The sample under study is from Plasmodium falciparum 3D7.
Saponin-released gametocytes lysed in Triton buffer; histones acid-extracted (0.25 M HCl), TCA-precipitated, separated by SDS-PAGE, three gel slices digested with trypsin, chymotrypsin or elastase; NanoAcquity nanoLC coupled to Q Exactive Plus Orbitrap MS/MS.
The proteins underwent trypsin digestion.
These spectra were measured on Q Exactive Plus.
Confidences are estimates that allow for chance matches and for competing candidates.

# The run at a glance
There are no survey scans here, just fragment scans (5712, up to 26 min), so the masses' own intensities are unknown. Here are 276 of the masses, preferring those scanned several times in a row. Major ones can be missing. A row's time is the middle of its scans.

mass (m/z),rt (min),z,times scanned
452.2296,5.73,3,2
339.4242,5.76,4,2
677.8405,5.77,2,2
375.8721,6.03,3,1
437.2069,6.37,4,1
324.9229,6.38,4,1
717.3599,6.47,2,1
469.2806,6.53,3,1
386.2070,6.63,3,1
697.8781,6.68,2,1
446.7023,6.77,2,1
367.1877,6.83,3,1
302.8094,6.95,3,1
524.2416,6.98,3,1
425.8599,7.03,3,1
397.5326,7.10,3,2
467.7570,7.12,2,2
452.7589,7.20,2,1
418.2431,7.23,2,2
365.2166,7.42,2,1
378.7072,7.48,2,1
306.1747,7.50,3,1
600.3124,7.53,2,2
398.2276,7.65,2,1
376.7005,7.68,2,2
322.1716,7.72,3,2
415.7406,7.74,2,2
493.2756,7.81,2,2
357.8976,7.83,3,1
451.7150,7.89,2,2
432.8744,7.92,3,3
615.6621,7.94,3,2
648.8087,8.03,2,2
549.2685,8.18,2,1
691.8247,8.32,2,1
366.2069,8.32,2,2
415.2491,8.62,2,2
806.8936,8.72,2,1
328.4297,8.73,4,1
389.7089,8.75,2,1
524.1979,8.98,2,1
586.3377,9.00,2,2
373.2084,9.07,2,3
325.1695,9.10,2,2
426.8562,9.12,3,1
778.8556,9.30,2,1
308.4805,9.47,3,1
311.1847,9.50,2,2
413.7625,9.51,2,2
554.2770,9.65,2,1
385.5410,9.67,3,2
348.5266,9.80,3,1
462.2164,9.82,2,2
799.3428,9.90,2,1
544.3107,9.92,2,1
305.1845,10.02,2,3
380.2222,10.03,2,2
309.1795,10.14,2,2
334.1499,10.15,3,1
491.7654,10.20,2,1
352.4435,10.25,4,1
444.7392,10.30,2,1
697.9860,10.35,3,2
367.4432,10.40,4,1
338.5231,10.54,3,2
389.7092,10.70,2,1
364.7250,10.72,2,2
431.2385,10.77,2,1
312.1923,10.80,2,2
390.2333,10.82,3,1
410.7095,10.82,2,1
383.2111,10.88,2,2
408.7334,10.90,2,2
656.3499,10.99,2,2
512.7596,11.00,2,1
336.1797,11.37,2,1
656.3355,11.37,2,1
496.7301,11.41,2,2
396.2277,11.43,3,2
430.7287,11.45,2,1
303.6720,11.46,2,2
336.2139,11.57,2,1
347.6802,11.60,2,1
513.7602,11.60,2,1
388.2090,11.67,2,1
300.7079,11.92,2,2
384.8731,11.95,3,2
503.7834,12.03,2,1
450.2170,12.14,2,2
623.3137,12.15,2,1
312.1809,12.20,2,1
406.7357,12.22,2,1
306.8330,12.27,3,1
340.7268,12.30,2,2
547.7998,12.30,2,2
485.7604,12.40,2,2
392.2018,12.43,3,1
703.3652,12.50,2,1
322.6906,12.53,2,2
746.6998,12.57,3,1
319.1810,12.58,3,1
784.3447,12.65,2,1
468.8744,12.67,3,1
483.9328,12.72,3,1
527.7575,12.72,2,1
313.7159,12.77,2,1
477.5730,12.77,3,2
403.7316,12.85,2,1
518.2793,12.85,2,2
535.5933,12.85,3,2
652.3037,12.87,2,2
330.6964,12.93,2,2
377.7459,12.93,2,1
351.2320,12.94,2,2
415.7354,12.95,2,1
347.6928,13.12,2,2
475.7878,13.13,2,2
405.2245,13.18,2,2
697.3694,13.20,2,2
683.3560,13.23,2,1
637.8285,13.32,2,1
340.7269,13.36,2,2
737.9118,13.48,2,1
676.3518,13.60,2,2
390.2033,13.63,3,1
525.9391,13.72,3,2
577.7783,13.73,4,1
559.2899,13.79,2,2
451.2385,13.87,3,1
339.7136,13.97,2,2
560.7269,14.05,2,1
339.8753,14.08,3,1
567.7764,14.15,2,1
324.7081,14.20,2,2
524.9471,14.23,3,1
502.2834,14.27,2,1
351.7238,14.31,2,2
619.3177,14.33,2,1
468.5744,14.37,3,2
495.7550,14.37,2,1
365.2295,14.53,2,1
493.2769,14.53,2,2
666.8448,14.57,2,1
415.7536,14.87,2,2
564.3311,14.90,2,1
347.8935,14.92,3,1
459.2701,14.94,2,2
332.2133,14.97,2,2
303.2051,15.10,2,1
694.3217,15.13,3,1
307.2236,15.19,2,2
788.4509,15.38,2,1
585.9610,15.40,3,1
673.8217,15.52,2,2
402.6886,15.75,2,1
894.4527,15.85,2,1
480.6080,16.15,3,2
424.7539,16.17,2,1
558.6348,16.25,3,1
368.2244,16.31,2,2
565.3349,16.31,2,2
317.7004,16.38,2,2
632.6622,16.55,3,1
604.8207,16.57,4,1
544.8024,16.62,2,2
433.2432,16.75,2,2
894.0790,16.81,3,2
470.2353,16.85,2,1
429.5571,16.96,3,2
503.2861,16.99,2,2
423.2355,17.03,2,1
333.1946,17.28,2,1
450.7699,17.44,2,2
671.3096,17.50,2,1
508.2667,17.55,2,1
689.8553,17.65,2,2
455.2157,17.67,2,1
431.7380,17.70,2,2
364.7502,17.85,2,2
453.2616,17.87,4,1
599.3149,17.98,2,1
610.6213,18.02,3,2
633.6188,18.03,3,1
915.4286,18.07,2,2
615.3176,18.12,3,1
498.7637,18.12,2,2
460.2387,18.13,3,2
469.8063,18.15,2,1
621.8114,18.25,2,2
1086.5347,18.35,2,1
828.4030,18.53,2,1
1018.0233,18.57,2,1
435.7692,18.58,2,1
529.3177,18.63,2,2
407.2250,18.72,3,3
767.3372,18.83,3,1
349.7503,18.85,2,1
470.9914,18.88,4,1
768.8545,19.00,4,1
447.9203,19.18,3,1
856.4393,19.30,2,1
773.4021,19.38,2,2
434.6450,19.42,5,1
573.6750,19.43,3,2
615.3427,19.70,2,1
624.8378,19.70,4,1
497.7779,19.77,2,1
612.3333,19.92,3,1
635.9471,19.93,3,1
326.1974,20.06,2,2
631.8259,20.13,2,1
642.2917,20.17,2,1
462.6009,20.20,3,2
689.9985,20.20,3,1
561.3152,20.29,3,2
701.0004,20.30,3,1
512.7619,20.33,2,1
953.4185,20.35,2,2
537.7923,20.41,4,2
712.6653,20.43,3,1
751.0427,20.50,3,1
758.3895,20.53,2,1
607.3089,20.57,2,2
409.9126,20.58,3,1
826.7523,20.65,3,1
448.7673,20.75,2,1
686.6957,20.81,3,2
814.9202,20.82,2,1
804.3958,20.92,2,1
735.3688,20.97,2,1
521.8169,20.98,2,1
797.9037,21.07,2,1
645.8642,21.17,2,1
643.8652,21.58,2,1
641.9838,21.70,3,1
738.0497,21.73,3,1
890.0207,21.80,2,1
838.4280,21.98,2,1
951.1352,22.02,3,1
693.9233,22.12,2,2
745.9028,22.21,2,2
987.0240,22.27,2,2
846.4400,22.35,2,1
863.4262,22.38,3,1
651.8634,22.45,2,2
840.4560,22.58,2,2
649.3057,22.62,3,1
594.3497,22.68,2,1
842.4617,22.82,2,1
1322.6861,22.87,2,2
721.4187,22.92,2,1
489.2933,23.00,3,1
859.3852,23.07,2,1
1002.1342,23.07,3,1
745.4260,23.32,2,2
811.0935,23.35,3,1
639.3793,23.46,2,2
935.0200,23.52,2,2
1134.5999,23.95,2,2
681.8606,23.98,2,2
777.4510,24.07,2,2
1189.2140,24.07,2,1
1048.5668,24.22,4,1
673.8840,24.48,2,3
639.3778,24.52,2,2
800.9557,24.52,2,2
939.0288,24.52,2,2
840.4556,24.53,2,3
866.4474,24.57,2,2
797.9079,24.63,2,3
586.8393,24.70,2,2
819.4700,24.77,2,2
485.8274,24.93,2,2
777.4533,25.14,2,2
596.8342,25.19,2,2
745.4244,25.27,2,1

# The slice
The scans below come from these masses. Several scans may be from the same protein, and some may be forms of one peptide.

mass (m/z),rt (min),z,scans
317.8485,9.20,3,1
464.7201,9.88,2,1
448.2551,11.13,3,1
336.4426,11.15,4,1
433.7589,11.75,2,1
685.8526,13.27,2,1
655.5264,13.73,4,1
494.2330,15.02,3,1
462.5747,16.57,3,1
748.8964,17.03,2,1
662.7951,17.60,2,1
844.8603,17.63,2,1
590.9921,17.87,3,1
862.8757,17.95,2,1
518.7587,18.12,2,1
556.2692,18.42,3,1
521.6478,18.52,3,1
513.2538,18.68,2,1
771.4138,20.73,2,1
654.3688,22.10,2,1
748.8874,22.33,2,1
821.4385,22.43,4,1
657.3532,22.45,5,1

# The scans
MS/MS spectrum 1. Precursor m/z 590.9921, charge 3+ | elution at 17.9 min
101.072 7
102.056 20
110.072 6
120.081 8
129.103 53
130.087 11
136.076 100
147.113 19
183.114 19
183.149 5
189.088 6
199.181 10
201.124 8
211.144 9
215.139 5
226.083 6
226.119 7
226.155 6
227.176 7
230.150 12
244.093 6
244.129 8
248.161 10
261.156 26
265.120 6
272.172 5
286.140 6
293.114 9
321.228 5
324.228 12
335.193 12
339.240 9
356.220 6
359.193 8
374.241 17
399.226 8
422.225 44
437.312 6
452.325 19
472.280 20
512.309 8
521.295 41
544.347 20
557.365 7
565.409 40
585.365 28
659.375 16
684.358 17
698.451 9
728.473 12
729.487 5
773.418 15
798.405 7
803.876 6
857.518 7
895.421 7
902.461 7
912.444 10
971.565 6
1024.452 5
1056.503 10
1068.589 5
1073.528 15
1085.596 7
Matched peaks: 102.056 (imm E), 129.103 (y1-18), 130.087 (y1-17), 147.113 (y1), 230.150 (b2), 244.129 (y2-17), 261.156 (y2), 286.140 (internal DGL), 356.220 (internal EII), 359.193 (b3), 374.241 (y3), 399.226 (internal DGLL), 472.280 (b4), 544.347 (y5), 557.365 (a5), 585.365 (b5), 659.375 (y6), 698.451 (b6), 773.418 (y7), 902.461 (y8), 1056.503 (y10-17), 1073.528 (y10)
First choice: TKEIIIGNENDGLLNK
Match confidence: 0.99
From: LCCL/lectin adhesive-like protein 1 (PF3D7_1407000, Q8IM24)

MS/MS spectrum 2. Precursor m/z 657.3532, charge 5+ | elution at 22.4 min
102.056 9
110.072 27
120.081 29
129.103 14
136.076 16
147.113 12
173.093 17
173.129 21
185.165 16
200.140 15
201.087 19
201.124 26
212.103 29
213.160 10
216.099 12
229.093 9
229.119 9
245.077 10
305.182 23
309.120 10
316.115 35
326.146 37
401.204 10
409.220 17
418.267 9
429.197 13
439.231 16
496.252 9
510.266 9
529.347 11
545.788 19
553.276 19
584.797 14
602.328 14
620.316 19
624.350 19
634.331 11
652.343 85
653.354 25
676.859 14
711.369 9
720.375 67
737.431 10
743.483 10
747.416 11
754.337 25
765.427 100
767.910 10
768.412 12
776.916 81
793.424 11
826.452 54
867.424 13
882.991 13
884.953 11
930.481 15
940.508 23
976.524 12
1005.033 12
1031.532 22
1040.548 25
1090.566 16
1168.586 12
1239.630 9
Matched peaks: 102.056 (imm E), 110.072 (imm H), 120.081 (imm F), 129.103 (y1-18), 147.113 (y1), 173.093 (internal AE-28), 185.165 (internal VL-28), 201.087 (internal AE), 201.124 (y4-17^2), 212.103 (internal PN), 213.160 (internal VL), 229.093 (internal NN), 229.119 (internal DI), 245.077 (internal ED), 305.182 (y3), 316.115 (internal AED), 326.146 (internal PNN), 409.220 (b4), 418.267 (y4), 429.197 (internal IAED), 439.231 (internal LPNN), 496.252 (b5), 510.266 (internal PNNIA), 545.788 (b11^2), 553.276 (b6), 584.797 (y10^2), 602.328 (b12^2), 620.316 (y11^2), 624.350 (a7), 634.331 (b7-18), 652.343 (b7), 676.859 (y12^2), 711.369 (y13-18^2), 720.375 (y13^2), 737.431 (a8), 747.416 (b8-18), 765.427 (b8), 767.910 (y14-18^2), 768.412 (y14-18^2 isotope), 776.916 (y14^2), 793.424 (y7), 826.452 (y15^2), 882.991 (y16^2), 930.481 (y8), 940.508 (y17^2), 976.524 (b10), 1005.033 (y18^2), 1031.532 (y9), 1040.548 (y19^2), 1090.566 (b11), 1168.586 (y10), 1239.630 (y11)
First choice: SAIHSGVLPNNIAEDIVLSIAHTHNNFIGTK
Match confidence: 0.99
From: LCCL/lectin adhesive-like protein 1 (PF3D7_1407000, Q8IM24)

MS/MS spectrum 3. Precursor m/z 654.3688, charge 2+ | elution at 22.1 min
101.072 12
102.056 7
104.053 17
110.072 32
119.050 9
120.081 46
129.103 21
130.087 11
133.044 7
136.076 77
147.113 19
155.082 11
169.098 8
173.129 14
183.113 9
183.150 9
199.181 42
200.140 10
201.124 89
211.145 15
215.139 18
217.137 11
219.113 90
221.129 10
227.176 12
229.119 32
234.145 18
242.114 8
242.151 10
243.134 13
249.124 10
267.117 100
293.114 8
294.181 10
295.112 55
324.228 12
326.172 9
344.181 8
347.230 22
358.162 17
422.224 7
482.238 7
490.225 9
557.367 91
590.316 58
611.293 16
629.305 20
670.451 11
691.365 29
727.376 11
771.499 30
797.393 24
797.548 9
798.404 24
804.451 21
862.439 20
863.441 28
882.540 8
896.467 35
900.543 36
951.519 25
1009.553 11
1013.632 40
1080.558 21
Matched peaks: 102.056 (imm E), 104.053 (imm M), 129.103 (y1-18), 130.087 (y1-17), 136.076 (imm Y), 147.113 (y1), 234.145 (y2), 267.117 (a2), 295.112 (b2), 324.228 (internal IPI), 326.172 (internal IET-18), 344.181 (internal IET), 347.230 (y3), 557.367 (y5), 670.451 (y6), 771.499 (y7), 900.543 (y8), 1013.632 (y9)
First choice: YMIETIPILSK
Match confidence: 0.99
From: LCCL/lectin adhesive-like protein 1 (PF3D7_1407000, Q8IM24)

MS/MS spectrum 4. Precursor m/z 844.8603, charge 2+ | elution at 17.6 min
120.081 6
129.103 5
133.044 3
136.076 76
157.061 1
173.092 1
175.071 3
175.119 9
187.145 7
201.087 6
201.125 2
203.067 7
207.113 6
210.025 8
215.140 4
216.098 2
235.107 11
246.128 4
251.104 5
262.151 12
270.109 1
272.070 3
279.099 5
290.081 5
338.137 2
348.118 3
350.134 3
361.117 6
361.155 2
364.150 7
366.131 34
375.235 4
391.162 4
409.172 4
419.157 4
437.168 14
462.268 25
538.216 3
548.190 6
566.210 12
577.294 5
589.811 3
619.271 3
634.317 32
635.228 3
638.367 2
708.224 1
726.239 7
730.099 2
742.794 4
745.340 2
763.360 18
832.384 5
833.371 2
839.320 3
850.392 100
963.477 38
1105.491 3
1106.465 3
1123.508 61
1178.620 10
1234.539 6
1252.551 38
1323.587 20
Matched peaks: 133.044 (imm C(cam)), 136.076 (imm Y), 173.092 (internal AE-28), 175.071 (a2), 175.119 (y1), 201.087 (internal AE), 201.125 (internal IS), 203.067 (b2), 207.113 (internal YA-28), 235.107 (internal YA), 251.104 (internal DY-28), 262.151 (y2), 272.070 (internal EC(cam)-18), 279.099 (internal DY), 290.081 (internal EC(cam)), 338.137 (a3), 348.118 (b3-18), 350.134 (internal DYA), 361.117 (internal AEC(cam)), 361.155 (internal C(cam)IS), 364.150 (internal YAE), 366.131 (b3), 375.235 (y3), 409.172 (a4), 419.157 (b4-18), 437.168 (b4), 462.268 (y4), 538.216 (a5), 566.210 (b5), 577.294 (y5), 634.317 (y6), 708.224 (b6-18), 726.239 (b6), 763.360 (y7), 832.384 (y8-18), 833.371 (y8-17), 839.320 (b7), 850.392 (y8), 963.477 (y9), 1105.491 (y10-18), 1123.508 (y10), 1234.539 (y11-18), 1252.551 (y11), 1323.587 (y12)
First choice: SDYAEC(cam)ISEGDSISR
Match confidence: 0.99
From: LCCL/lectin adhesive-like protein 1 (PF3D7_1407000, Q8IM24)

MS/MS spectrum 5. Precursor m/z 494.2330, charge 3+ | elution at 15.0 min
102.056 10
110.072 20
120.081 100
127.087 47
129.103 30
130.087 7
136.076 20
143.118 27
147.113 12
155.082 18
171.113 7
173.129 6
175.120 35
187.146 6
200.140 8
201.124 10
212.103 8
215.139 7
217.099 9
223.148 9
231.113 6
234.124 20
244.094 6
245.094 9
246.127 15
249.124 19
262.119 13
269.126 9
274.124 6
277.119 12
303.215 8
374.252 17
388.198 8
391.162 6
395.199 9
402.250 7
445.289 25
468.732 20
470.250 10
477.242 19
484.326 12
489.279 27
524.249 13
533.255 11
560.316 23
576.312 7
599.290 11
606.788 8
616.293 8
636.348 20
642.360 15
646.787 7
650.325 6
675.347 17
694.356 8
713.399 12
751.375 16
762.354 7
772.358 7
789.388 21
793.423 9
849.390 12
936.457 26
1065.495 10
Matched peaks: 102.056 (imm E), 120.081 (imm F), 127.087 (a2), 155.082 (b2), 175.120 (y1), 200.140 (internal AK), 212.103 (internal PN), 223.148 (y4^2), 234.124 (internal NF-28), 249.124 (internal FE-28), 262.119 (internal NF), 269.126 (b3), 277.119 (internal FE), 303.215 (y2), 374.252 (y3), 391.162 (internal NFE), 395.199 (y7^2), 445.289 (y4), 468.732 (y8^2), 524.249 (y9-18^2), 533.255 (y9^2), 560.316 (y5), 606.788 (y10^2), 675.347 (y6), 772.358 (y7-17), 789.388 (y7), 936.457 (y8), 1065.495 (y9)
First choice: GPNFEFNDDAAKR
Match confidence: 0.99
From: LCCL/lectin adhesive-like protein 1 (PF3D7_1407000, Q8IM24)

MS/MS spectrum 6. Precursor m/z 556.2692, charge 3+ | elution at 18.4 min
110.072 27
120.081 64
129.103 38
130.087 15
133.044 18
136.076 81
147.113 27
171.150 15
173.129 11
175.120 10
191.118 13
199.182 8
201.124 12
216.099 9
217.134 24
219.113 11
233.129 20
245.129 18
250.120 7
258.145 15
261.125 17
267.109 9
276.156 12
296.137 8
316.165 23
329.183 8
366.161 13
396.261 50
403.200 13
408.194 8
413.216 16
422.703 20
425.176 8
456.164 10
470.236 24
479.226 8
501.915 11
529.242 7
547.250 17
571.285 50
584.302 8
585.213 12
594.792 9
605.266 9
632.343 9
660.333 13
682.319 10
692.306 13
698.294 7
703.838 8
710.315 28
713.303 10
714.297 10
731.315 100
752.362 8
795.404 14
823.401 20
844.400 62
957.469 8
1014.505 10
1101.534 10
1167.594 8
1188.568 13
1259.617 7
Matched peaks: 110.072 (imm H), 120.081 (imm F), 129.103 (y1-18), 130.087 (y1-17), 133.044 (imm C(cam)), 136.076 (imm Y), 147.113 (y1), 191.118 (internal FA-28), 217.134 (internal PF-28), 219.113 (internal FA), 233.129 (a2), 245.129 (internal PF), 258.145 (y2-18), 261.125 (b2), 267.109 (internal HE), 276.156 (y2), 296.137 (internal TGH), 316.165 (internal PFA), 366.161 (y6^2), 403.200 (internal PFAS), 408.194 (b3), 413.216 (y3), 422.703 (y7^2), 425.176 (internal TGHE), 456.164 (internal C(cam)TGH), 470.236 (y4), 479.226 (b4), 501.915 (y14^3), 547.250 (internal PFASSG), 571.285 (y5), 594.792 (y11^2), 682.319 (a7), 692.306 (b7-18), 703.838 (y13^2), 710.315 (b7), 713.303 (y6-18), 714.297 (y6-17), 731.315 (y6), 752.362 (y14^2), 795.404 (a8), 823.401 (b8), 844.400 (y7), 1014.505 (y9), 1101.534 (y10), 1188.568 (y11), 1259.617 (y12)
First choice: YPFASSGILC(cam)TGHEK
Match confidence: 0.99
From: LCCL/lectin adhesive-like protein 1 (PF3D7_1407000, Q8IM24)

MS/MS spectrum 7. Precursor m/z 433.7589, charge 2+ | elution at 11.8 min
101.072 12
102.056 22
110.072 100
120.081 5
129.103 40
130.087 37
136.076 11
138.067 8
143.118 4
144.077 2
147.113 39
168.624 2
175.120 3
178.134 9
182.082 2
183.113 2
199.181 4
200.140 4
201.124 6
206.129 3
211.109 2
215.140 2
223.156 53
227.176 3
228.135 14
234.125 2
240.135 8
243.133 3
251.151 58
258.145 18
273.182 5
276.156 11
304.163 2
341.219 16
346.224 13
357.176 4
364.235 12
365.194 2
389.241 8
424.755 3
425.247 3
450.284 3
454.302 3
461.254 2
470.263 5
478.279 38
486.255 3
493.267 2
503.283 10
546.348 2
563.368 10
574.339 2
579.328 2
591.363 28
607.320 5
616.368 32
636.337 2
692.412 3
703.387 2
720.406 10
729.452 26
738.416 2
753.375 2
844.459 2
Matched peaks: 102.056 (imm E), 110.072 (imm H), 129.103 (y1-18), 130.087 (y1-17), 147.113 (y1), 199.181 (internal LI-28), 200.140 (internal IN-28), 215.140 (internal LE-28), 223.156 (a2), 227.176 (internal LI), 228.135 (internal IN), 243.133 (internal LE), 251.151 (b2), 258.145 (y2-18), 276.156 (y2), 341.219 (internal LIN), 346.224 (b3-18), 357.176 (internal NLE), 364.235 (b3), 389.241 (y3), 424.755 (precursor-18^2), 425.247 (precursor-17^2), 450.284 (a4), 454.302 (internal LINL), 461.254 (b4-17), 470.263 (internal INLE), 478.279 (b4), 486.255 (y4-17), 503.283 (y4), 563.368 (a5), 574.339 (b5-17), 591.363 (b5), 616.368 (y5), 692.412 (a6), 720.406 (b6), 729.452 (y6)
First choice: HLINLEK
Match confidence: 0.99
From: LCCL/lectin adhesive-like protein 1 (PF3D7_1407000, Q8IM24)

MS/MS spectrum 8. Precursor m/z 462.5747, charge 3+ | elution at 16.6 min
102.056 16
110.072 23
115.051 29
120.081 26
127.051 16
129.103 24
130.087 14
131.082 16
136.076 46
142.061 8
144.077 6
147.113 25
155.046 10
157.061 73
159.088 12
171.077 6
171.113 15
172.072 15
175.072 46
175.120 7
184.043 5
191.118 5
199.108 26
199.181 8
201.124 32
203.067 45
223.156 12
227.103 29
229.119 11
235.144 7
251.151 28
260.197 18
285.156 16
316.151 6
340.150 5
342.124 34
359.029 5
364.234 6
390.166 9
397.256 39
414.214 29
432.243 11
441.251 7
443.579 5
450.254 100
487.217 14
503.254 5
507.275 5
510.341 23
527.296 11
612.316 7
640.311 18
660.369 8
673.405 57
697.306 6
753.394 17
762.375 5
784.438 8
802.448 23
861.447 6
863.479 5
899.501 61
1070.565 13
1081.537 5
Matched peaks: 102.056 (imm E), 110.072 (imm H), 129.103 (y1-18), 130.087 (y1-17), 136.076 (imm Y), 144.077 (internal GN-28), 147.113 (y1), 171.113 (internal IG), 172.072 (internal GN), 175.072 (a2), 199.108 (internal PE-28), 201.124 (internal DI-28), 203.067 (b2), 223.156 (internal IH-28), 227.103 (internal PE), 229.119 (internal DI), 251.151 (internal IH), 260.197 (y2), 285.156 (internal IGN), 316.151 (b3), 364.234 (internal IHI), 390.166 (internal PEY), 397.256 (y3), 414.214 (internal YIH), 441.251 (y7-18^2), 450.254 (y7^2), 487.217 (b5), 503.254 (internal PEYI), 507.275 (y8^2), 510.341 (y4), 527.296 (internal YIHI), 640.311 (internal PEYIH), 673.405 (y5), 753.394 (internal PEYIHI), 784.438 (y6-18), 802.448 (y6), 899.501 (y7), 1070.565 (y9)
First choice: SDIGNPEYIHIK
Match confidence: 0.99
From: LCCL/lectin adhesive-like protein 1 (PF3D7_1407000, Q8IM24)

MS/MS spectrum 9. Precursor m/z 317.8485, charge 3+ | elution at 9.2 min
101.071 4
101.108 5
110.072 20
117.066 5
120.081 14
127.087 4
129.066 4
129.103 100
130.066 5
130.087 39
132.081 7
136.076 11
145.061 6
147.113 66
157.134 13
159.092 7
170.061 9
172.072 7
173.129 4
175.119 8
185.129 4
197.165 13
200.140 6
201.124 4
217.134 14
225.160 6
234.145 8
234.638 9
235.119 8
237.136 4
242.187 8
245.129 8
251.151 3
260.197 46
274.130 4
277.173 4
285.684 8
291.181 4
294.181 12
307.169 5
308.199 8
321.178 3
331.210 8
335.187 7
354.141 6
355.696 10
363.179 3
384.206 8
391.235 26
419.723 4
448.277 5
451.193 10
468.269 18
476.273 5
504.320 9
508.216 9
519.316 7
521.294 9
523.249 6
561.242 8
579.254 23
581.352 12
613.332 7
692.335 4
Matched peaks: 101.108 (imm K), 110.072 (imm H), 129.103 (y1-18), 130.087 (y1-17), 147.113 (y1), 157.134 (a2), 185.129 (b2), 242.187 (y2-18), 260.197 (y2), 307.169 (y5^2), 354.141 (internal HTD), 355.696 (y6^2), 363.179 (internal AGPH), 384.206 (y7^2), 419.723 (y8^2), 451.193 (internal PHTD), 476.273 (y4), 613.332 (y5), 692.335 (b7)
First choice: IAGPHTDLK
Match confidence: 0.99
From: Dynamin-like protein, putative (PF3D7_1218500, Q8I5M3)

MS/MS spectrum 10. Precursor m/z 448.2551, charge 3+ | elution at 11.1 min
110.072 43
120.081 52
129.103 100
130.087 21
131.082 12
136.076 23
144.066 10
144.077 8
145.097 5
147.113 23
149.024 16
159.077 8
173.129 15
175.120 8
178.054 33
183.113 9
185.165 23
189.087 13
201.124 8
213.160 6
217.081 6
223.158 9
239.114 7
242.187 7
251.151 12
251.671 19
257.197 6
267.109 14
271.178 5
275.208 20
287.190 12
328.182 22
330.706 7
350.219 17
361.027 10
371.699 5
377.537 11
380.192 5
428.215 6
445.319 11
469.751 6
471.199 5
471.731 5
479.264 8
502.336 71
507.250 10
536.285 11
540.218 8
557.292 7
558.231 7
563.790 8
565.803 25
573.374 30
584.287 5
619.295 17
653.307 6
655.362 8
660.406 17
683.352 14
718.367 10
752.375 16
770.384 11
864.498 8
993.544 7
Matched peaks: 110.072 (imm H), 120.081 (imm F), 129.103 (y1-18), 130.087 (y1-17), 131.082 (internal SA-28), 147.113 (y1), 159.077 (internal SA), 185.165 (a2), 213.160 (b2), 223.158 (y4^2), 239.114 (internal HE-28), 242.187 (internal LK), 251.151 (internal LH), 251.671 (y5^2), 257.197 (y2-18), 267.109 (internal HE), 275.208 (y2), 287.190 (y6^2), 330.706 (y7^2), 350.219 (b3), 377.537 (y11^3), 380.192 (internal LHE), 445.319 (y4), 471.199 (internal HEGF), 479.264 (b4), 502.336 (y5), 536.285 (b5), 557.292 (y11-17^2), 565.803 (y11^2), 573.374 (y6), 655.362 (a6), 660.406 (y7), 683.352 (b6), 752.375 (b7-18), 770.384 (b7), 864.498 (y9), 993.544 (y10)
First choice: VLHEGFSAGGLKK
Match confidence: 0.99
From: LCCL/lectin adhesive-like protein 1 (PF3D7_1407000, Q8IM24)

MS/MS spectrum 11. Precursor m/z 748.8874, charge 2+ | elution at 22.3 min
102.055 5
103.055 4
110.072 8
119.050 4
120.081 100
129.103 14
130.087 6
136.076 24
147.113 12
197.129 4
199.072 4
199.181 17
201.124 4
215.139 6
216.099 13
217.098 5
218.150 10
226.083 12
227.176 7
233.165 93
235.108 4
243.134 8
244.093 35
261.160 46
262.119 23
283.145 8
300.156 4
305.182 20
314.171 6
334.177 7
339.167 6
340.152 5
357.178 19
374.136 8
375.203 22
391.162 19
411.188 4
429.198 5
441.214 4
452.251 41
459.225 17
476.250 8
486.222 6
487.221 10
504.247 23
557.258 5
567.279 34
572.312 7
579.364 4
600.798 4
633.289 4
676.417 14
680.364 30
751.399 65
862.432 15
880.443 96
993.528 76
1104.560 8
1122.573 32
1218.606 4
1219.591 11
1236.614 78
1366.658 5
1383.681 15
Matched peaks: 102.055 (imm E), 120.081 (imm F), 129.103 (y1-18), 130.087 (y1-17), 147.113 (y1), 201.124 (y2-17), 215.139 (internal EL-28), 216.099 (internal NE-28), 217.098 (internal FS-18), 218.150 (y2), 226.083 (internal NE-18), 233.165 (a2), 235.108 (internal FS), 243.134 (internal EL), 244.093 (internal NE), 261.160 (b2), 262.119 (internal FN), 300.156 (internal ALD), 305.182 (y3), 314.171 (internal LEA), 339.167 (internal NEL-18), 357.178 (internal NEL), 375.203 (b3), 391.162 (internal FNE), 429.198 (internal EALD), 452.251 (y4), 476.250 (a4), 486.222 (internal NELE), 487.221 (b4-17), 504.247 (b4), 567.279 (y5), 680.364 (y6), 751.399 (y7), 862.432 (y8-18), 880.443 (y8), 993.528 (y9), 1104.560 (y10-18), 1122.573 (y10), 1218.606 (y11-18), 1219.591 (y11-17), 1236.614 (y11), 1366.658 (y12-17), 1383.681 (y12)
First choice: IFNELEALDFSAK
Match confidence: 0.99
From: LCCL/lectin adhesive-like protein 1 (PF3D7_1407000, Q8IM24)

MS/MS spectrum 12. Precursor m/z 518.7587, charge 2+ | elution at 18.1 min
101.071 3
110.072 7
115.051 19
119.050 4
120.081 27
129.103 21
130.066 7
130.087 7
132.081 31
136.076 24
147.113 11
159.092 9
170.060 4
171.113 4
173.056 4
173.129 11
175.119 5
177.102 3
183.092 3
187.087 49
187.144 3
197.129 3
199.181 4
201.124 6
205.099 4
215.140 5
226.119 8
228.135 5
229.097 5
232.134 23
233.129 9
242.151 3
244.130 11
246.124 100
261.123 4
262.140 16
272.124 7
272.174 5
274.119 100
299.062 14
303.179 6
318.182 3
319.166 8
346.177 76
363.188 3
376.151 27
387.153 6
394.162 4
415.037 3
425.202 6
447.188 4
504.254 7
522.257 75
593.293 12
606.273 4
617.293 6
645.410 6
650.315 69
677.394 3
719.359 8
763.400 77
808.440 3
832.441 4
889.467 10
Matched peaks: 129.103 (y1-18), 130.087 (y1-17), 136.076 (imm Y), 147.113 (y1), 159.092 (imm W), 171.113 (internal IG), 226.119 (internal GAP), 233.129 (internal PY-28), 242.151 (internal IGA), 244.130 (y2-18), 246.124 (a2), 261.123 (internal PY), 262.140 (y2), 274.119 (b2), 376.151 (internal PYD), 425.202 (y3), 447.188 (internal APYD), 522.257 (y4), 593.293 (y5), 650.315 (y6), 763.400 (y7)
First choice: SWIGAPYDK
Match confidence: 0.99
From: LCCL/lectin adhesive-like protein 1 (PF3D7_1407000, Q8IM24)

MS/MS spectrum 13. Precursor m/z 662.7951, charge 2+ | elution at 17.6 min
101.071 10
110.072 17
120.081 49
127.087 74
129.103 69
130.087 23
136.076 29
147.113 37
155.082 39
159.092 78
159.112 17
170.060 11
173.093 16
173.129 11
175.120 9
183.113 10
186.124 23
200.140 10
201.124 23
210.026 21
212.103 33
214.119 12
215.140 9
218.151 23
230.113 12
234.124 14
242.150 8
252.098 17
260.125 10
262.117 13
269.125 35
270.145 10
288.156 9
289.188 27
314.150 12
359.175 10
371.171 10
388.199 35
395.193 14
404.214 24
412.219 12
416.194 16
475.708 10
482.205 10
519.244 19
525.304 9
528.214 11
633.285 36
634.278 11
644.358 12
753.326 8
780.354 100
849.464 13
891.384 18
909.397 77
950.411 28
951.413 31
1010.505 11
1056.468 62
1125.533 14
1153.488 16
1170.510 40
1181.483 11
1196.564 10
Relative to scan 5, the neutral mass is about 156.10 Da lighter. Recurring here: that scan's b2 and b3. Shifted by that mass: that scan's y2 to 147.113 (y1 here), y3 to 218.151 (y2 here), y4 to 289.188 (y3 here), y5 to 404.214 (y4 here), y6 to 519.244 (y5 here).
Matched peaks: 120.081 (imm F), 127.087 (a2), 129.103 (y1-18), 130.087 (y1-17), 147.113 (y1), 155.082 (b2), 200.140 (y2-18), 201.124 (y2-17), 212.103 (internal PN), 218.151 (y2), 234.124 (internal NF-28), 252.098 (b3-17), 262.117 (internal NF), 269.125 (b3), 289.188 (y3), 359.175 (internal PNF), 388.199 (a4), 404.214 (y4), 416.194 (b4), 519.244 (y5), 528.214 (b5-17), 633.285 (y6), 780.354 (y7), 891.384 (y8-18), 909.397 (y8), 1056.468 (y9), 1153.488 (y10-17), 1170.510 (y10)
First choice: GPNFEFNDDAAK
Match confidence: 0.99
From: LCCL/lectin adhesive-like protein 1 (PF3D7_1407000, Q8IM24)

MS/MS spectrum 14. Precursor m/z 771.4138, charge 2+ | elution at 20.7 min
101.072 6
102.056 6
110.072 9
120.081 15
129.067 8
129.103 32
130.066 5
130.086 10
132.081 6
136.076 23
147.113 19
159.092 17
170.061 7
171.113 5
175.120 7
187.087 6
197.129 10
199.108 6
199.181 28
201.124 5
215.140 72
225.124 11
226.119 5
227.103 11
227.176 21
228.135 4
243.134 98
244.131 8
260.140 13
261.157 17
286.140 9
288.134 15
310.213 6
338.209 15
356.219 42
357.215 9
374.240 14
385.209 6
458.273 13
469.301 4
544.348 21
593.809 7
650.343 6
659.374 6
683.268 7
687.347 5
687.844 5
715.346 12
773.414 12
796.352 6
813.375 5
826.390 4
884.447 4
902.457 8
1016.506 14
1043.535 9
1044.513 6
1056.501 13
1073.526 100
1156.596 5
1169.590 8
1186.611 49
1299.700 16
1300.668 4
Against scan 1, the neutral mass is about 229.14 Da lighter. Recurring here: scan 1's y1, y2, y3, y5, y6, y7, y8 and y10. Moved by the same mass: that scan's b4 to 243.134 (b2 here), b5 to 356.219 (b3 here), b6 to 469.301 (b4 here).
Matched peaks: 102.056 (a1), 129.103 (y1-18), 130.086 (y1-17), 147.113 (y1), 171.113 (internal IG), 199.181 (internal II-28), 215.140 (a2), 225.124 (b2-18), 227.176 (internal II), 228.135 (internal LN), 243.134 (b2), 244.131 (y2-17), 261.157 (y2), 286.140 (internal DGL), 338.209 (b3-18), 356.219 (b3), 357.215 (y3-17), 374.240 (y3), 469.301 (b4), 544.348 (y5), 593.809 (y11^2), 650.343 (y12^2), 659.374 (y6), 773.414 (y7), 884.447 (y8-18), 902.457 (y8), 1016.506 (y9), 1056.501 (y10-17), 1073.526 (y10), 1169.590 (y11-17), 1186.611 (y11), 1299.700 (y12)
First choice: EIIIGNENDGLLNK
Match confidence: 0.99
From: LCCL/lectin adhesive-like protein 1 (PF3D7_1407000, Q8IM24)

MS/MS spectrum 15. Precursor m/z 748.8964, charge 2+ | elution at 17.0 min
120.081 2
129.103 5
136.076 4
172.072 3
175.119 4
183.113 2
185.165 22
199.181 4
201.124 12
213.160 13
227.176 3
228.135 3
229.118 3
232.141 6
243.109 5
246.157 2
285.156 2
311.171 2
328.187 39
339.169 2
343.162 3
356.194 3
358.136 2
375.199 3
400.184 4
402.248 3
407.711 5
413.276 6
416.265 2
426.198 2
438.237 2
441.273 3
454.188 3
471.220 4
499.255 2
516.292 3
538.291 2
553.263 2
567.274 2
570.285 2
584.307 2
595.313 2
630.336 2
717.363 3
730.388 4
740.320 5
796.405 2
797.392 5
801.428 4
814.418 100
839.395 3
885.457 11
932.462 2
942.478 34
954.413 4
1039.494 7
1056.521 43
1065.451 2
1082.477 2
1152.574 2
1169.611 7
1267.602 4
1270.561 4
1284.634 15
Matched peaks: 172.072 (internal NG), 175.119 (y1), 185.165 (a2), 201.124 (internal DI-28), 213.160 (b2), 228.135 (internal IN), 229.118 (internal DI), 232.141 (y2), 243.109 (internal NGA), 285.156 (internal ING), 328.187 (b3), 343.162 (internal DIN), 356.194 (internal INGA), 400.184 (internal DING), 402.248 (y4), 407.711 (y8^2), 413.276 (a4), 441.273 (b4), 516.292 (y5), 538.291 (b5-17), 595.313 (b6-17), 630.336 (y6), 717.363 (y7), 796.405 (y8-18), 797.392 (y8-17), 814.418 (y8), 885.457 (y9), 942.478 (y10), 1039.494 (y11-17), 1056.521 (y11), 1152.574 (b12), 1169.611 (y12), 1267.602 (y13-17), 1284.634 (y13)
First choice: LVDINGAPSNNGIGR
Match confidence: 0.99
From: LCCL/lectin adhesive-like protein 1 (PF3D7_1407000, Q8IM24)
Likely also present: LLTSQDVSYDEAR (2+, m/z 748.87): 227.176 (b2), 246.157 (y2), 375.199 (y3), 740.320 (y6), 839.395 (y7), 954.413 (y8), 1082.477 (y9), 1270.561 (y11)

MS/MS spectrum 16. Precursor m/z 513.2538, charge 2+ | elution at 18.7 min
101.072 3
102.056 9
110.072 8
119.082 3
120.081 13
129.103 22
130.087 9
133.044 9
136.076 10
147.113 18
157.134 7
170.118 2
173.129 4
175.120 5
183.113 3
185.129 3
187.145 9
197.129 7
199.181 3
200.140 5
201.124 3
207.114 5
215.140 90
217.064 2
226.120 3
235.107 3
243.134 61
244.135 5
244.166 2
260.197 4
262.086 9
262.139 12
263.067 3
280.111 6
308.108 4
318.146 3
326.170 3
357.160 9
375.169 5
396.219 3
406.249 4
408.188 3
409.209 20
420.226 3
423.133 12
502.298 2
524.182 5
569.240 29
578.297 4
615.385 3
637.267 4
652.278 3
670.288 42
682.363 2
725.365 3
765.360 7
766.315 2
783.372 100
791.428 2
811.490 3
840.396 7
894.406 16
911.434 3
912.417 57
Matched peaks: 102.056 (imm E), 120.081 (imm F), 129.103 (y1-18), 130.087 (y1-17), 133.044 (imm C(cam)), 147.113 (y1), 215.140 (a2), 243.134 (b2), 262.086 (internal TC(cam)), 262.139 (y2), 280.111 (internal C(cam)F-28), 308.108 (internal C(cam)F), 357.160 (internal LTC(cam)-18), 375.169 (internal LTC(cam)), 409.209 (y3), 423.133 (internal C(cam)FD), 524.182 (internal TC(cam)FD), 569.240 (y4), 652.278 (y5-18), 670.288 (y5), 765.360 (y6-18), 783.372 (y6), 894.406 (y7-18), 912.417 (y7)
First choice: IELTC(cam)FDK
Match confidence: 0.99
From: LCCL/lectin adhesive-like protein 1 (PF3D7_1407000, Q8IM24)

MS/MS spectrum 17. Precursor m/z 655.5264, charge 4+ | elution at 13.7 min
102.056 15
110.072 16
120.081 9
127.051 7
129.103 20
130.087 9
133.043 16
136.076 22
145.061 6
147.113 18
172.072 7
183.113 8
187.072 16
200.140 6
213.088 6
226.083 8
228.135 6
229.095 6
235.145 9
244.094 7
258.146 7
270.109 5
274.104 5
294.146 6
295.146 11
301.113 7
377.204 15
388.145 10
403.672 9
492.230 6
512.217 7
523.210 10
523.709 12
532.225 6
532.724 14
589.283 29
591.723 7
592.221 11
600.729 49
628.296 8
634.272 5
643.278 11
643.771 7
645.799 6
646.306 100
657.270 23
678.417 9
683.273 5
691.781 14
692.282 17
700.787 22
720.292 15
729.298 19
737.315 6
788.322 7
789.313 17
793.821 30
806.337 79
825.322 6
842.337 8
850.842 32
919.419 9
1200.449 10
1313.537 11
Matched peaks: 102.056 (imm E), 110.072 (imm H), 120.081 (imm F), 127.051 (internal SG-18), 129.103 (y1-18), 130.087 (y1-17), 133.043 (imm C(cam)), 145.061 (internal SG), 147.113 (y1), 172.072 (b2), 187.072 (internal GE), 200.140 (internal NL-28), 213.088 (internal PD), 226.083 (internal EN-18), 228.135 (internal NL), 229.095 (b3), 244.094 (internal EN), 258.146 (y2-18), 270.109 (internal GPD), 274.104 (internal SGE), 295.146 (y5^2), 301.113 (internal GEN), 377.204 (y3), 388.145 (internal SGEN), 403.672 (y7^2), 492.230 (y4), 589.283 (y5), 591.723 (b11-18^2), 592.221 (b11-17^2), 600.729 (b11^2), 628.296 (y6-18), 646.306 (y6), 657.270 (b12^2), 691.781 (b13-18^2), 692.282 (b13-18^2 isotope), 700.787 (b13^2), 720.292 (b7-17), 729.298 (b14^2), 737.315 (b7), 788.322 (y7-18), 789.313 (y7-17), 793.821 (b15^2), 806.337 (y7), 850.842 (b16^2), 919.419 (y8), 1200.449 (b11), 1313.537 (b12)
First choice: GNGFSHHSC(cam)TDISGENLC(cam)GPDTEK
Match confidence: 0.99
From: LCCL/lectin adhesive-like protein 1 (PF3D7_1407000, Q8IM24)

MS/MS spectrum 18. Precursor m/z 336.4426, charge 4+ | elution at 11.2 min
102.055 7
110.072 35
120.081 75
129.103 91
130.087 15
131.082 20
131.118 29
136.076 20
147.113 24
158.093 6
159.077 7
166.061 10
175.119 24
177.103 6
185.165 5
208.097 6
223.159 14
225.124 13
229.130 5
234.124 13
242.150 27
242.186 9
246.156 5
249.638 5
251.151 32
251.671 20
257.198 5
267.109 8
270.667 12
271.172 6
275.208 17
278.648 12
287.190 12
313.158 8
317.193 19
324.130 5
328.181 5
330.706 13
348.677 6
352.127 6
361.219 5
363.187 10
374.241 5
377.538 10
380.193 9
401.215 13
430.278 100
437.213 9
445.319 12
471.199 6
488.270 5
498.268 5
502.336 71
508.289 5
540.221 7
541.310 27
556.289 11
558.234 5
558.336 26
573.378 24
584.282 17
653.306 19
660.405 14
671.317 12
The same neutral mass as scan 10, at another charge and at about the same time. Recurring here: that scan's y4^2, y5, y5^2, y6, y6^2, y7, y7^2 and y11^3.
Matched peaks: 102.055 (imm E), 110.072 (imm H), 120.081 (imm F), 129.103 (y1-18), 130.087 (y1-17), 147.113 (y1), 185.165 (a2), 223.159 (y4^2), 251.671 (y5^2), 257.198 (y2-18), 275.208 (y2), 287.190 (y6^2), 324.130 (internal HEG), 330.706 (y7^2), 377.538 (y11^3), 380.193 (internal LHE), 437.213 (internal LHEG), 471.199 (internal HEGF), 488.270 (y10-18^2), 502.336 (y5), 573.378 (y6), 660.405 (y7)
First choice: VLHEGFSAGGLKK
Match confidence: 0.99
From: LCCL/lectin adhesive-like protein 1 (PF3D7_1407000, Q8IM24)

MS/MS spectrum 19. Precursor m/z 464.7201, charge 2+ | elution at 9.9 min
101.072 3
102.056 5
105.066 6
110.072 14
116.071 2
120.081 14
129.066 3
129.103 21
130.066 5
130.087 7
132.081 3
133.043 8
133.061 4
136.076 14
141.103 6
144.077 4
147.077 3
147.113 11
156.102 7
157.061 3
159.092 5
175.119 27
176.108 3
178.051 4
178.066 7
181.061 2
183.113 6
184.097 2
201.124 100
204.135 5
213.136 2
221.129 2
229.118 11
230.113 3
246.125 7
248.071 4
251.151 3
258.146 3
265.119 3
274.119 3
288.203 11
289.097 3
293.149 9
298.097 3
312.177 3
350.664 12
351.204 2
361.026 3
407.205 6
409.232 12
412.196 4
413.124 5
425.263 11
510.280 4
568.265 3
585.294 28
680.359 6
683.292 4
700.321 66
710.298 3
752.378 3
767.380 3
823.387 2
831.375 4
Matched peaks: 110.072 (imm H), 133.043 (imm C(cam)), 175.119 (y1), 201.124 (a2), 229.118 (b2), 251.151 (internal HI), 288.203 (y2), 293.149 (y4^2), 298.097 (internal C(cam)H), 350.664 (y5^2), 407.205 (y6^2), 413.124 (internal DC(cam)H), 425.263 (y3), 568.265 (y4-17), 585.294 (y4), 683.292 (y5-17), 700.321 (y5)
First choice: DIDC(cam)HIR
Match confidence: 0.99
From: LCCL/lectin adhesive-like protein 1 (PF3D7_1407000, Q8IM24)

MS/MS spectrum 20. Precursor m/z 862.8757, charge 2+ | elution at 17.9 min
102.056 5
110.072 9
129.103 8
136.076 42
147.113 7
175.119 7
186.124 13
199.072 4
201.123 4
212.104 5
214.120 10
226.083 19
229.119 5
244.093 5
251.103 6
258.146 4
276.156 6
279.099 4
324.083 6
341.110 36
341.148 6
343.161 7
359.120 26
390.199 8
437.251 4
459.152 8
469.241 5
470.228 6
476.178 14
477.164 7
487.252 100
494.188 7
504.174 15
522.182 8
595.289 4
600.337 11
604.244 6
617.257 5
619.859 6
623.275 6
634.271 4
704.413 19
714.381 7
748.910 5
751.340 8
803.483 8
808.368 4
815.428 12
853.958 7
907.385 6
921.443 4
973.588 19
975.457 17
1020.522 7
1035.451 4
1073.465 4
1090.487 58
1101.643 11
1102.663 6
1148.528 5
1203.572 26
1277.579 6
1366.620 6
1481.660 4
Matched peaks: 102.056 (a1), 129.103 (y1-18), 136.076 (imm Y), 147.113 (y1), 212.104 (internal PN), 226.083 (b2-18), 244.093 (b2), 251.103 (internal DY-28), 258.146 (y2-18), 276.156 (y2), 279.099 (internal DY), 341.110 (b3-18), 341.148 (internal PNE), 359.120 (b3), 390.199 (y3), 469.241 (y4-18), 470.228 (y4-17), 487.252 (y4), 494.188 (a4), 504.174 (b4-18), 522.182 (b4), 600.337 (y5), 617.257 (b5-18), 714.381 (y6), 815.428 (y7), 975.457 (y8), 1073.465 (y9-17), 1090.487 (y9), 1203.572 (y10), 1481.660 (y12)
First choice: ENDYIDC(cam)TNLPNEK
Match confidence: 0.99
From: LCCL/lectin adhesive-like protein 1 (PF3D7_1407000, Q8IM24)
Likely also present: VEAADHQGIVPAVYVR (2+, m/z 862.46): 175.119 (y1), 229.119 (b2), 437.251 (y3), 704.413 (y6), 751.340 (b7), 803.483 (y7), 921.443 (b9), 973.588 (y9), 1101.643 (y10)

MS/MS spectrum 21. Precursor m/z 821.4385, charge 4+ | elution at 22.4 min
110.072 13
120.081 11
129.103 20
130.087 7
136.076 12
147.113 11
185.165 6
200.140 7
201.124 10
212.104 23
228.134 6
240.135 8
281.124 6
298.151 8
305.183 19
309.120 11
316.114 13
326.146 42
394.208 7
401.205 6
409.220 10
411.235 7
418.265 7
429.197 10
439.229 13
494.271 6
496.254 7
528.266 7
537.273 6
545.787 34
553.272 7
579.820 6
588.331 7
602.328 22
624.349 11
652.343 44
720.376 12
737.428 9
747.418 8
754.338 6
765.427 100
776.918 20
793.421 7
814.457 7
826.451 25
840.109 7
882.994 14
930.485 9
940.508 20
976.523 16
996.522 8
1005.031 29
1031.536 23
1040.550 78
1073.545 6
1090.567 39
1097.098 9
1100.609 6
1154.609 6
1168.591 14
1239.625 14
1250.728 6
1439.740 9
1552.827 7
The same neutral mass as scan 2, in a different charge state and at about the same time. The peaks in common include that scan's y11, y13^2, y14^2, y15^2, y16^2, y17^2, y18^2 and y19^2.
Matched peaks: 110.072 (imm H), 120.081 (imm F), 129.103 (y1-18), 130.087 (y1-17), 147.113 (y1), 200.140 (internal NI-28), 201.124 (y4-17^2), 212.104 (internal PN), 228.134 (internal NI), 305.183 (y3), 316.114 (internal AED), 326.146 (internal PNN), 409.220 (b4), 418.265 (y4), 429.197 (internal IAED), 439.229 (internal LPNN), 496.254 (b5), 537.273 (b11-17^2), 545.787 (b11^2), 553.272 (b6), 602.328 (b12^2), 624.349 (a7), 652.343 (b7), 720.376 (y13^2), 737.428 (a8), 747.418 (b8-18), 765.427 (b8), 776.918 (y14^2), 793.421 (y7), 826.451 (y15^2), 840.109 (y23^3), 882.994 (y16^2), 930.485 (y8), 940.508 (y17^2), 976.523 (b10), 996.522 (y18-17^2), 1005.031 (y18^2), 1031.536 (y9), 1040.550 (y19^2), 1073.545 (b11-17), 1090.567 (b11), 1097.098 (y20^2), 1168.591 (y10), 1239.625 (y11), 1439.740 (y13), 1552.827 (y14)
First choice: SAIHSGVLPNNIAEDIVLSIAHTHNNFIGTK
Match confidence: 0.99
From: LCCL/lectin adhesive-like protein 1 (PF3D7_1407000, Q8IM24)

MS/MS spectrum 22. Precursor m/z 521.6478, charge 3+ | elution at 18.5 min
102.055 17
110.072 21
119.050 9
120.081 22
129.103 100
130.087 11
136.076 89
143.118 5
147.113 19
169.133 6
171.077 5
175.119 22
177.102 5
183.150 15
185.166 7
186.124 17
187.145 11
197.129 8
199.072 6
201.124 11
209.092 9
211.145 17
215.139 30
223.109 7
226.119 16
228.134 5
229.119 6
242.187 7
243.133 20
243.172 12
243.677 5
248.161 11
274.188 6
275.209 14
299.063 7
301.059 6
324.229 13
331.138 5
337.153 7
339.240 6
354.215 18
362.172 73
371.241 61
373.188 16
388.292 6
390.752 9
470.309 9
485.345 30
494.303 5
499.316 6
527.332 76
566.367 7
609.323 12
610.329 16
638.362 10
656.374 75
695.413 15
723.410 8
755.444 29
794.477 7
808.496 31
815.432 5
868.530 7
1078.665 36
Matched peaks: 102.055 (imm E), 175.119 (y1), 186.124 (y3^2), 215.139 (a2), 243.133 (b2), 274.188 (y2), 324.229 (internal PLL), 339.240 (internal KPL), 354.215 (y3-17), 371.241 (y3), 470.309 (y4), 527.332 (y5), 638.362 (y6-18), 656.374 (y6), 695.413 (b6), 755.444 (y7), 808.496 (b7), 868.530 (y8), 1078.665 (y10)
First choice: IENKPLLVEGVPVR
Match confidence: 0.99
From: Dynamin-like protein, putative (PF3D7_1218500, Q8I5M3)

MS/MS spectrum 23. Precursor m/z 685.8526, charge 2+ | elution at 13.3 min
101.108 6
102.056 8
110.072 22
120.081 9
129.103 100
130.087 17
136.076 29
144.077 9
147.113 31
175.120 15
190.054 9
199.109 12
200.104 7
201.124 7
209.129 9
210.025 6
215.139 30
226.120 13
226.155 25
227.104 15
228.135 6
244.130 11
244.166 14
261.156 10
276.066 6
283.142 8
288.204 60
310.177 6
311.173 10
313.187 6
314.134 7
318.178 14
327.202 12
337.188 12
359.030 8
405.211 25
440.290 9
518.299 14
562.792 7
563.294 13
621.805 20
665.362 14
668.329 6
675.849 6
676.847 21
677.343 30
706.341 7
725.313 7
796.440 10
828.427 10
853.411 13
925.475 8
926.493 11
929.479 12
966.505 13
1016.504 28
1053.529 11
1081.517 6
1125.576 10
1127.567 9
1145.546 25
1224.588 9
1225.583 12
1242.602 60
Matched peaks: 101.108 (a1), 102.056 (imm E), 120.081 (imm F), 129.103 (y1-18), 130.087 (y1-17), 136.076 (imm Y), 147.113 (y1), 199.109 (internal PE-28), 201.124 (internal LS), 209.129 (b2-17), 226.155 (b2), 227.104 (internal PE), 244.130 (y2-17), 261.156 (y2), 314.134 (internal PES), 318.178 (y3), 327.202 (a3), 337.188 (b3-18), 405.211 (y4), 518.299 (y5), 621.805 (y11^2), 665.362 (y6), 676.847 (precursor-18^2), 677.343 (precursor-17^2), 706.341 (b6), 725.313 (internal PESTYF), 828.427 (y7), 853.411 (b7), 929.479 (y8), 1016.504 (y9), 1053.529 (b9), 1145.546 (y10), 1224.588 (b11), 1225.583 (y11-17), 1242.602 (y11)
First choice: KPESTYFLSGNK
Match confidence: 0.99
From: LCCL/lectin adhesive-like protein 1 (PF3D7_1407000, Q8IM24)

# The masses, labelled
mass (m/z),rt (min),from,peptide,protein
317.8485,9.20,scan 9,IAGPHTDLK,"Dynamin-like protein, putative (Q8I5M3)"
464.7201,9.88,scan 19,DIDC(cam)HIR,LCCL/lectin adhesive-like protein 1 (Q8IM24)
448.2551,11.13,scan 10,VLHEGFSAGGLKK,LCCL/lectin adhesive-like protein 1 (Q8IM24)
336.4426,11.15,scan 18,VLHEGFSAGGLKK,LCCL/lectin adhesive-like protein 1 (Q8IM24)
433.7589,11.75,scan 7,HLINLEK,LCCL/lectin adhesive-like protein 1 (Q8IM24)
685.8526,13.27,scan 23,KPESTYFLSGNK,LCCL/lectin adhesive-like protein 1 (Q8IM24)
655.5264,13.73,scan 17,GNGFSHHSC(cam)TDISGENLC(cam)GPDTEK,LCCL/lectin adhesive-like protein 1 (Q8IM24)
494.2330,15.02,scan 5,GPNFEFNDDAAKR,LCCL/lectin adhesive-like protein 1 (Q8IM24)
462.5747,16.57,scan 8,SDIGNPEYIHIK,LCCL/lectin adhesive-like protein 1 (Q8IM24)
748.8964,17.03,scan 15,LVDINGAPSNNGIGR,LCCL/lectin adhesive-like protein 1 (Q8IM24)
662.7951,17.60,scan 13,GPNFEFNDDAAK,LCCL/lectin adhesive-like protein 1 (Q8IM24)
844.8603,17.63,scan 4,SDYAEC(cam)ISEGDSISR,LCCL/lectin adhesive-like protein 1 (Q8IM24)
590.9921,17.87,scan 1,TKEIIIGNENDGLLNK,LCCL/lectin adhesive-like protein 1 (Q8IM24)
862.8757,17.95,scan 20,ENDYIDC(cam)TNLPNEK,LCCL/lectin adhesive-like protein 1 (Q8IM24)
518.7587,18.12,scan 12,SWIGAPYDK,LCCL/lectin adhesive-like protein 1 (Q8IM24)
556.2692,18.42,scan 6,YPFASSGILC(cam)TGHEK,LCCL/lectin adhesive-like protein 1 (Q8IM24)
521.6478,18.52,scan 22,IENKPLLVEGVPVR,"Dynamin-like protein, putative (Q8I5M3)"
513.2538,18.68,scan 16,IELTC(cam)FDK,LCCL/lectin adhesive-like protein 1 (Q8IM24)
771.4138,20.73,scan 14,EIIIGNENDGLLNK,LCCL/lectin adhesive-like protein 1 (Q8IM24)
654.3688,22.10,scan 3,YMIETIPILSK,LCCL/lectin adhesive-like protein 1 (Q8IM24)
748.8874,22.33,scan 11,IFNELEALDFSAK,LCCL/lectin adhesive-like protein 1 (Q8IM24)
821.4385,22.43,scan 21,SAIHSGVLPNNIAEDIVLSIAHTHNNFIGTK,LCCL/lectin adhesive-like protein 1 (Q8IM24)
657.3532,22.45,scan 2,SAIHSGVLPNNIAEDIVLSIAHTHNNFIGTK,LCCL/lectin adhesive-like protein 1 (Q8IM24)

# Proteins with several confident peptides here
- Scans 1, 2, 3, 4, 5, 6, 7, 8, 10, 11, 12, 13, 14, 15, 16, 17, 18, 19, 20, 21 and 23: 19 peptides of LCCL/lectin adhesive-like protein 1 (PF3D7_1407000, Q8IM24). These scans cover residues 35-60, 80-95, 101-112, 146-157, 192-204, 251-259, 276-282, 366-378, 433-445, 476-490, 530-544, 580-603, 657-663, 670-677, 723-753 and 839-852 of its 1272 residues.
- Scans 9 and 22: 2 peptides of Dynamin-like protein, putative (PF3D7_1218500, Q8I5M3). These scans cover residues 514-527 and 694-702 of its 1061 residues.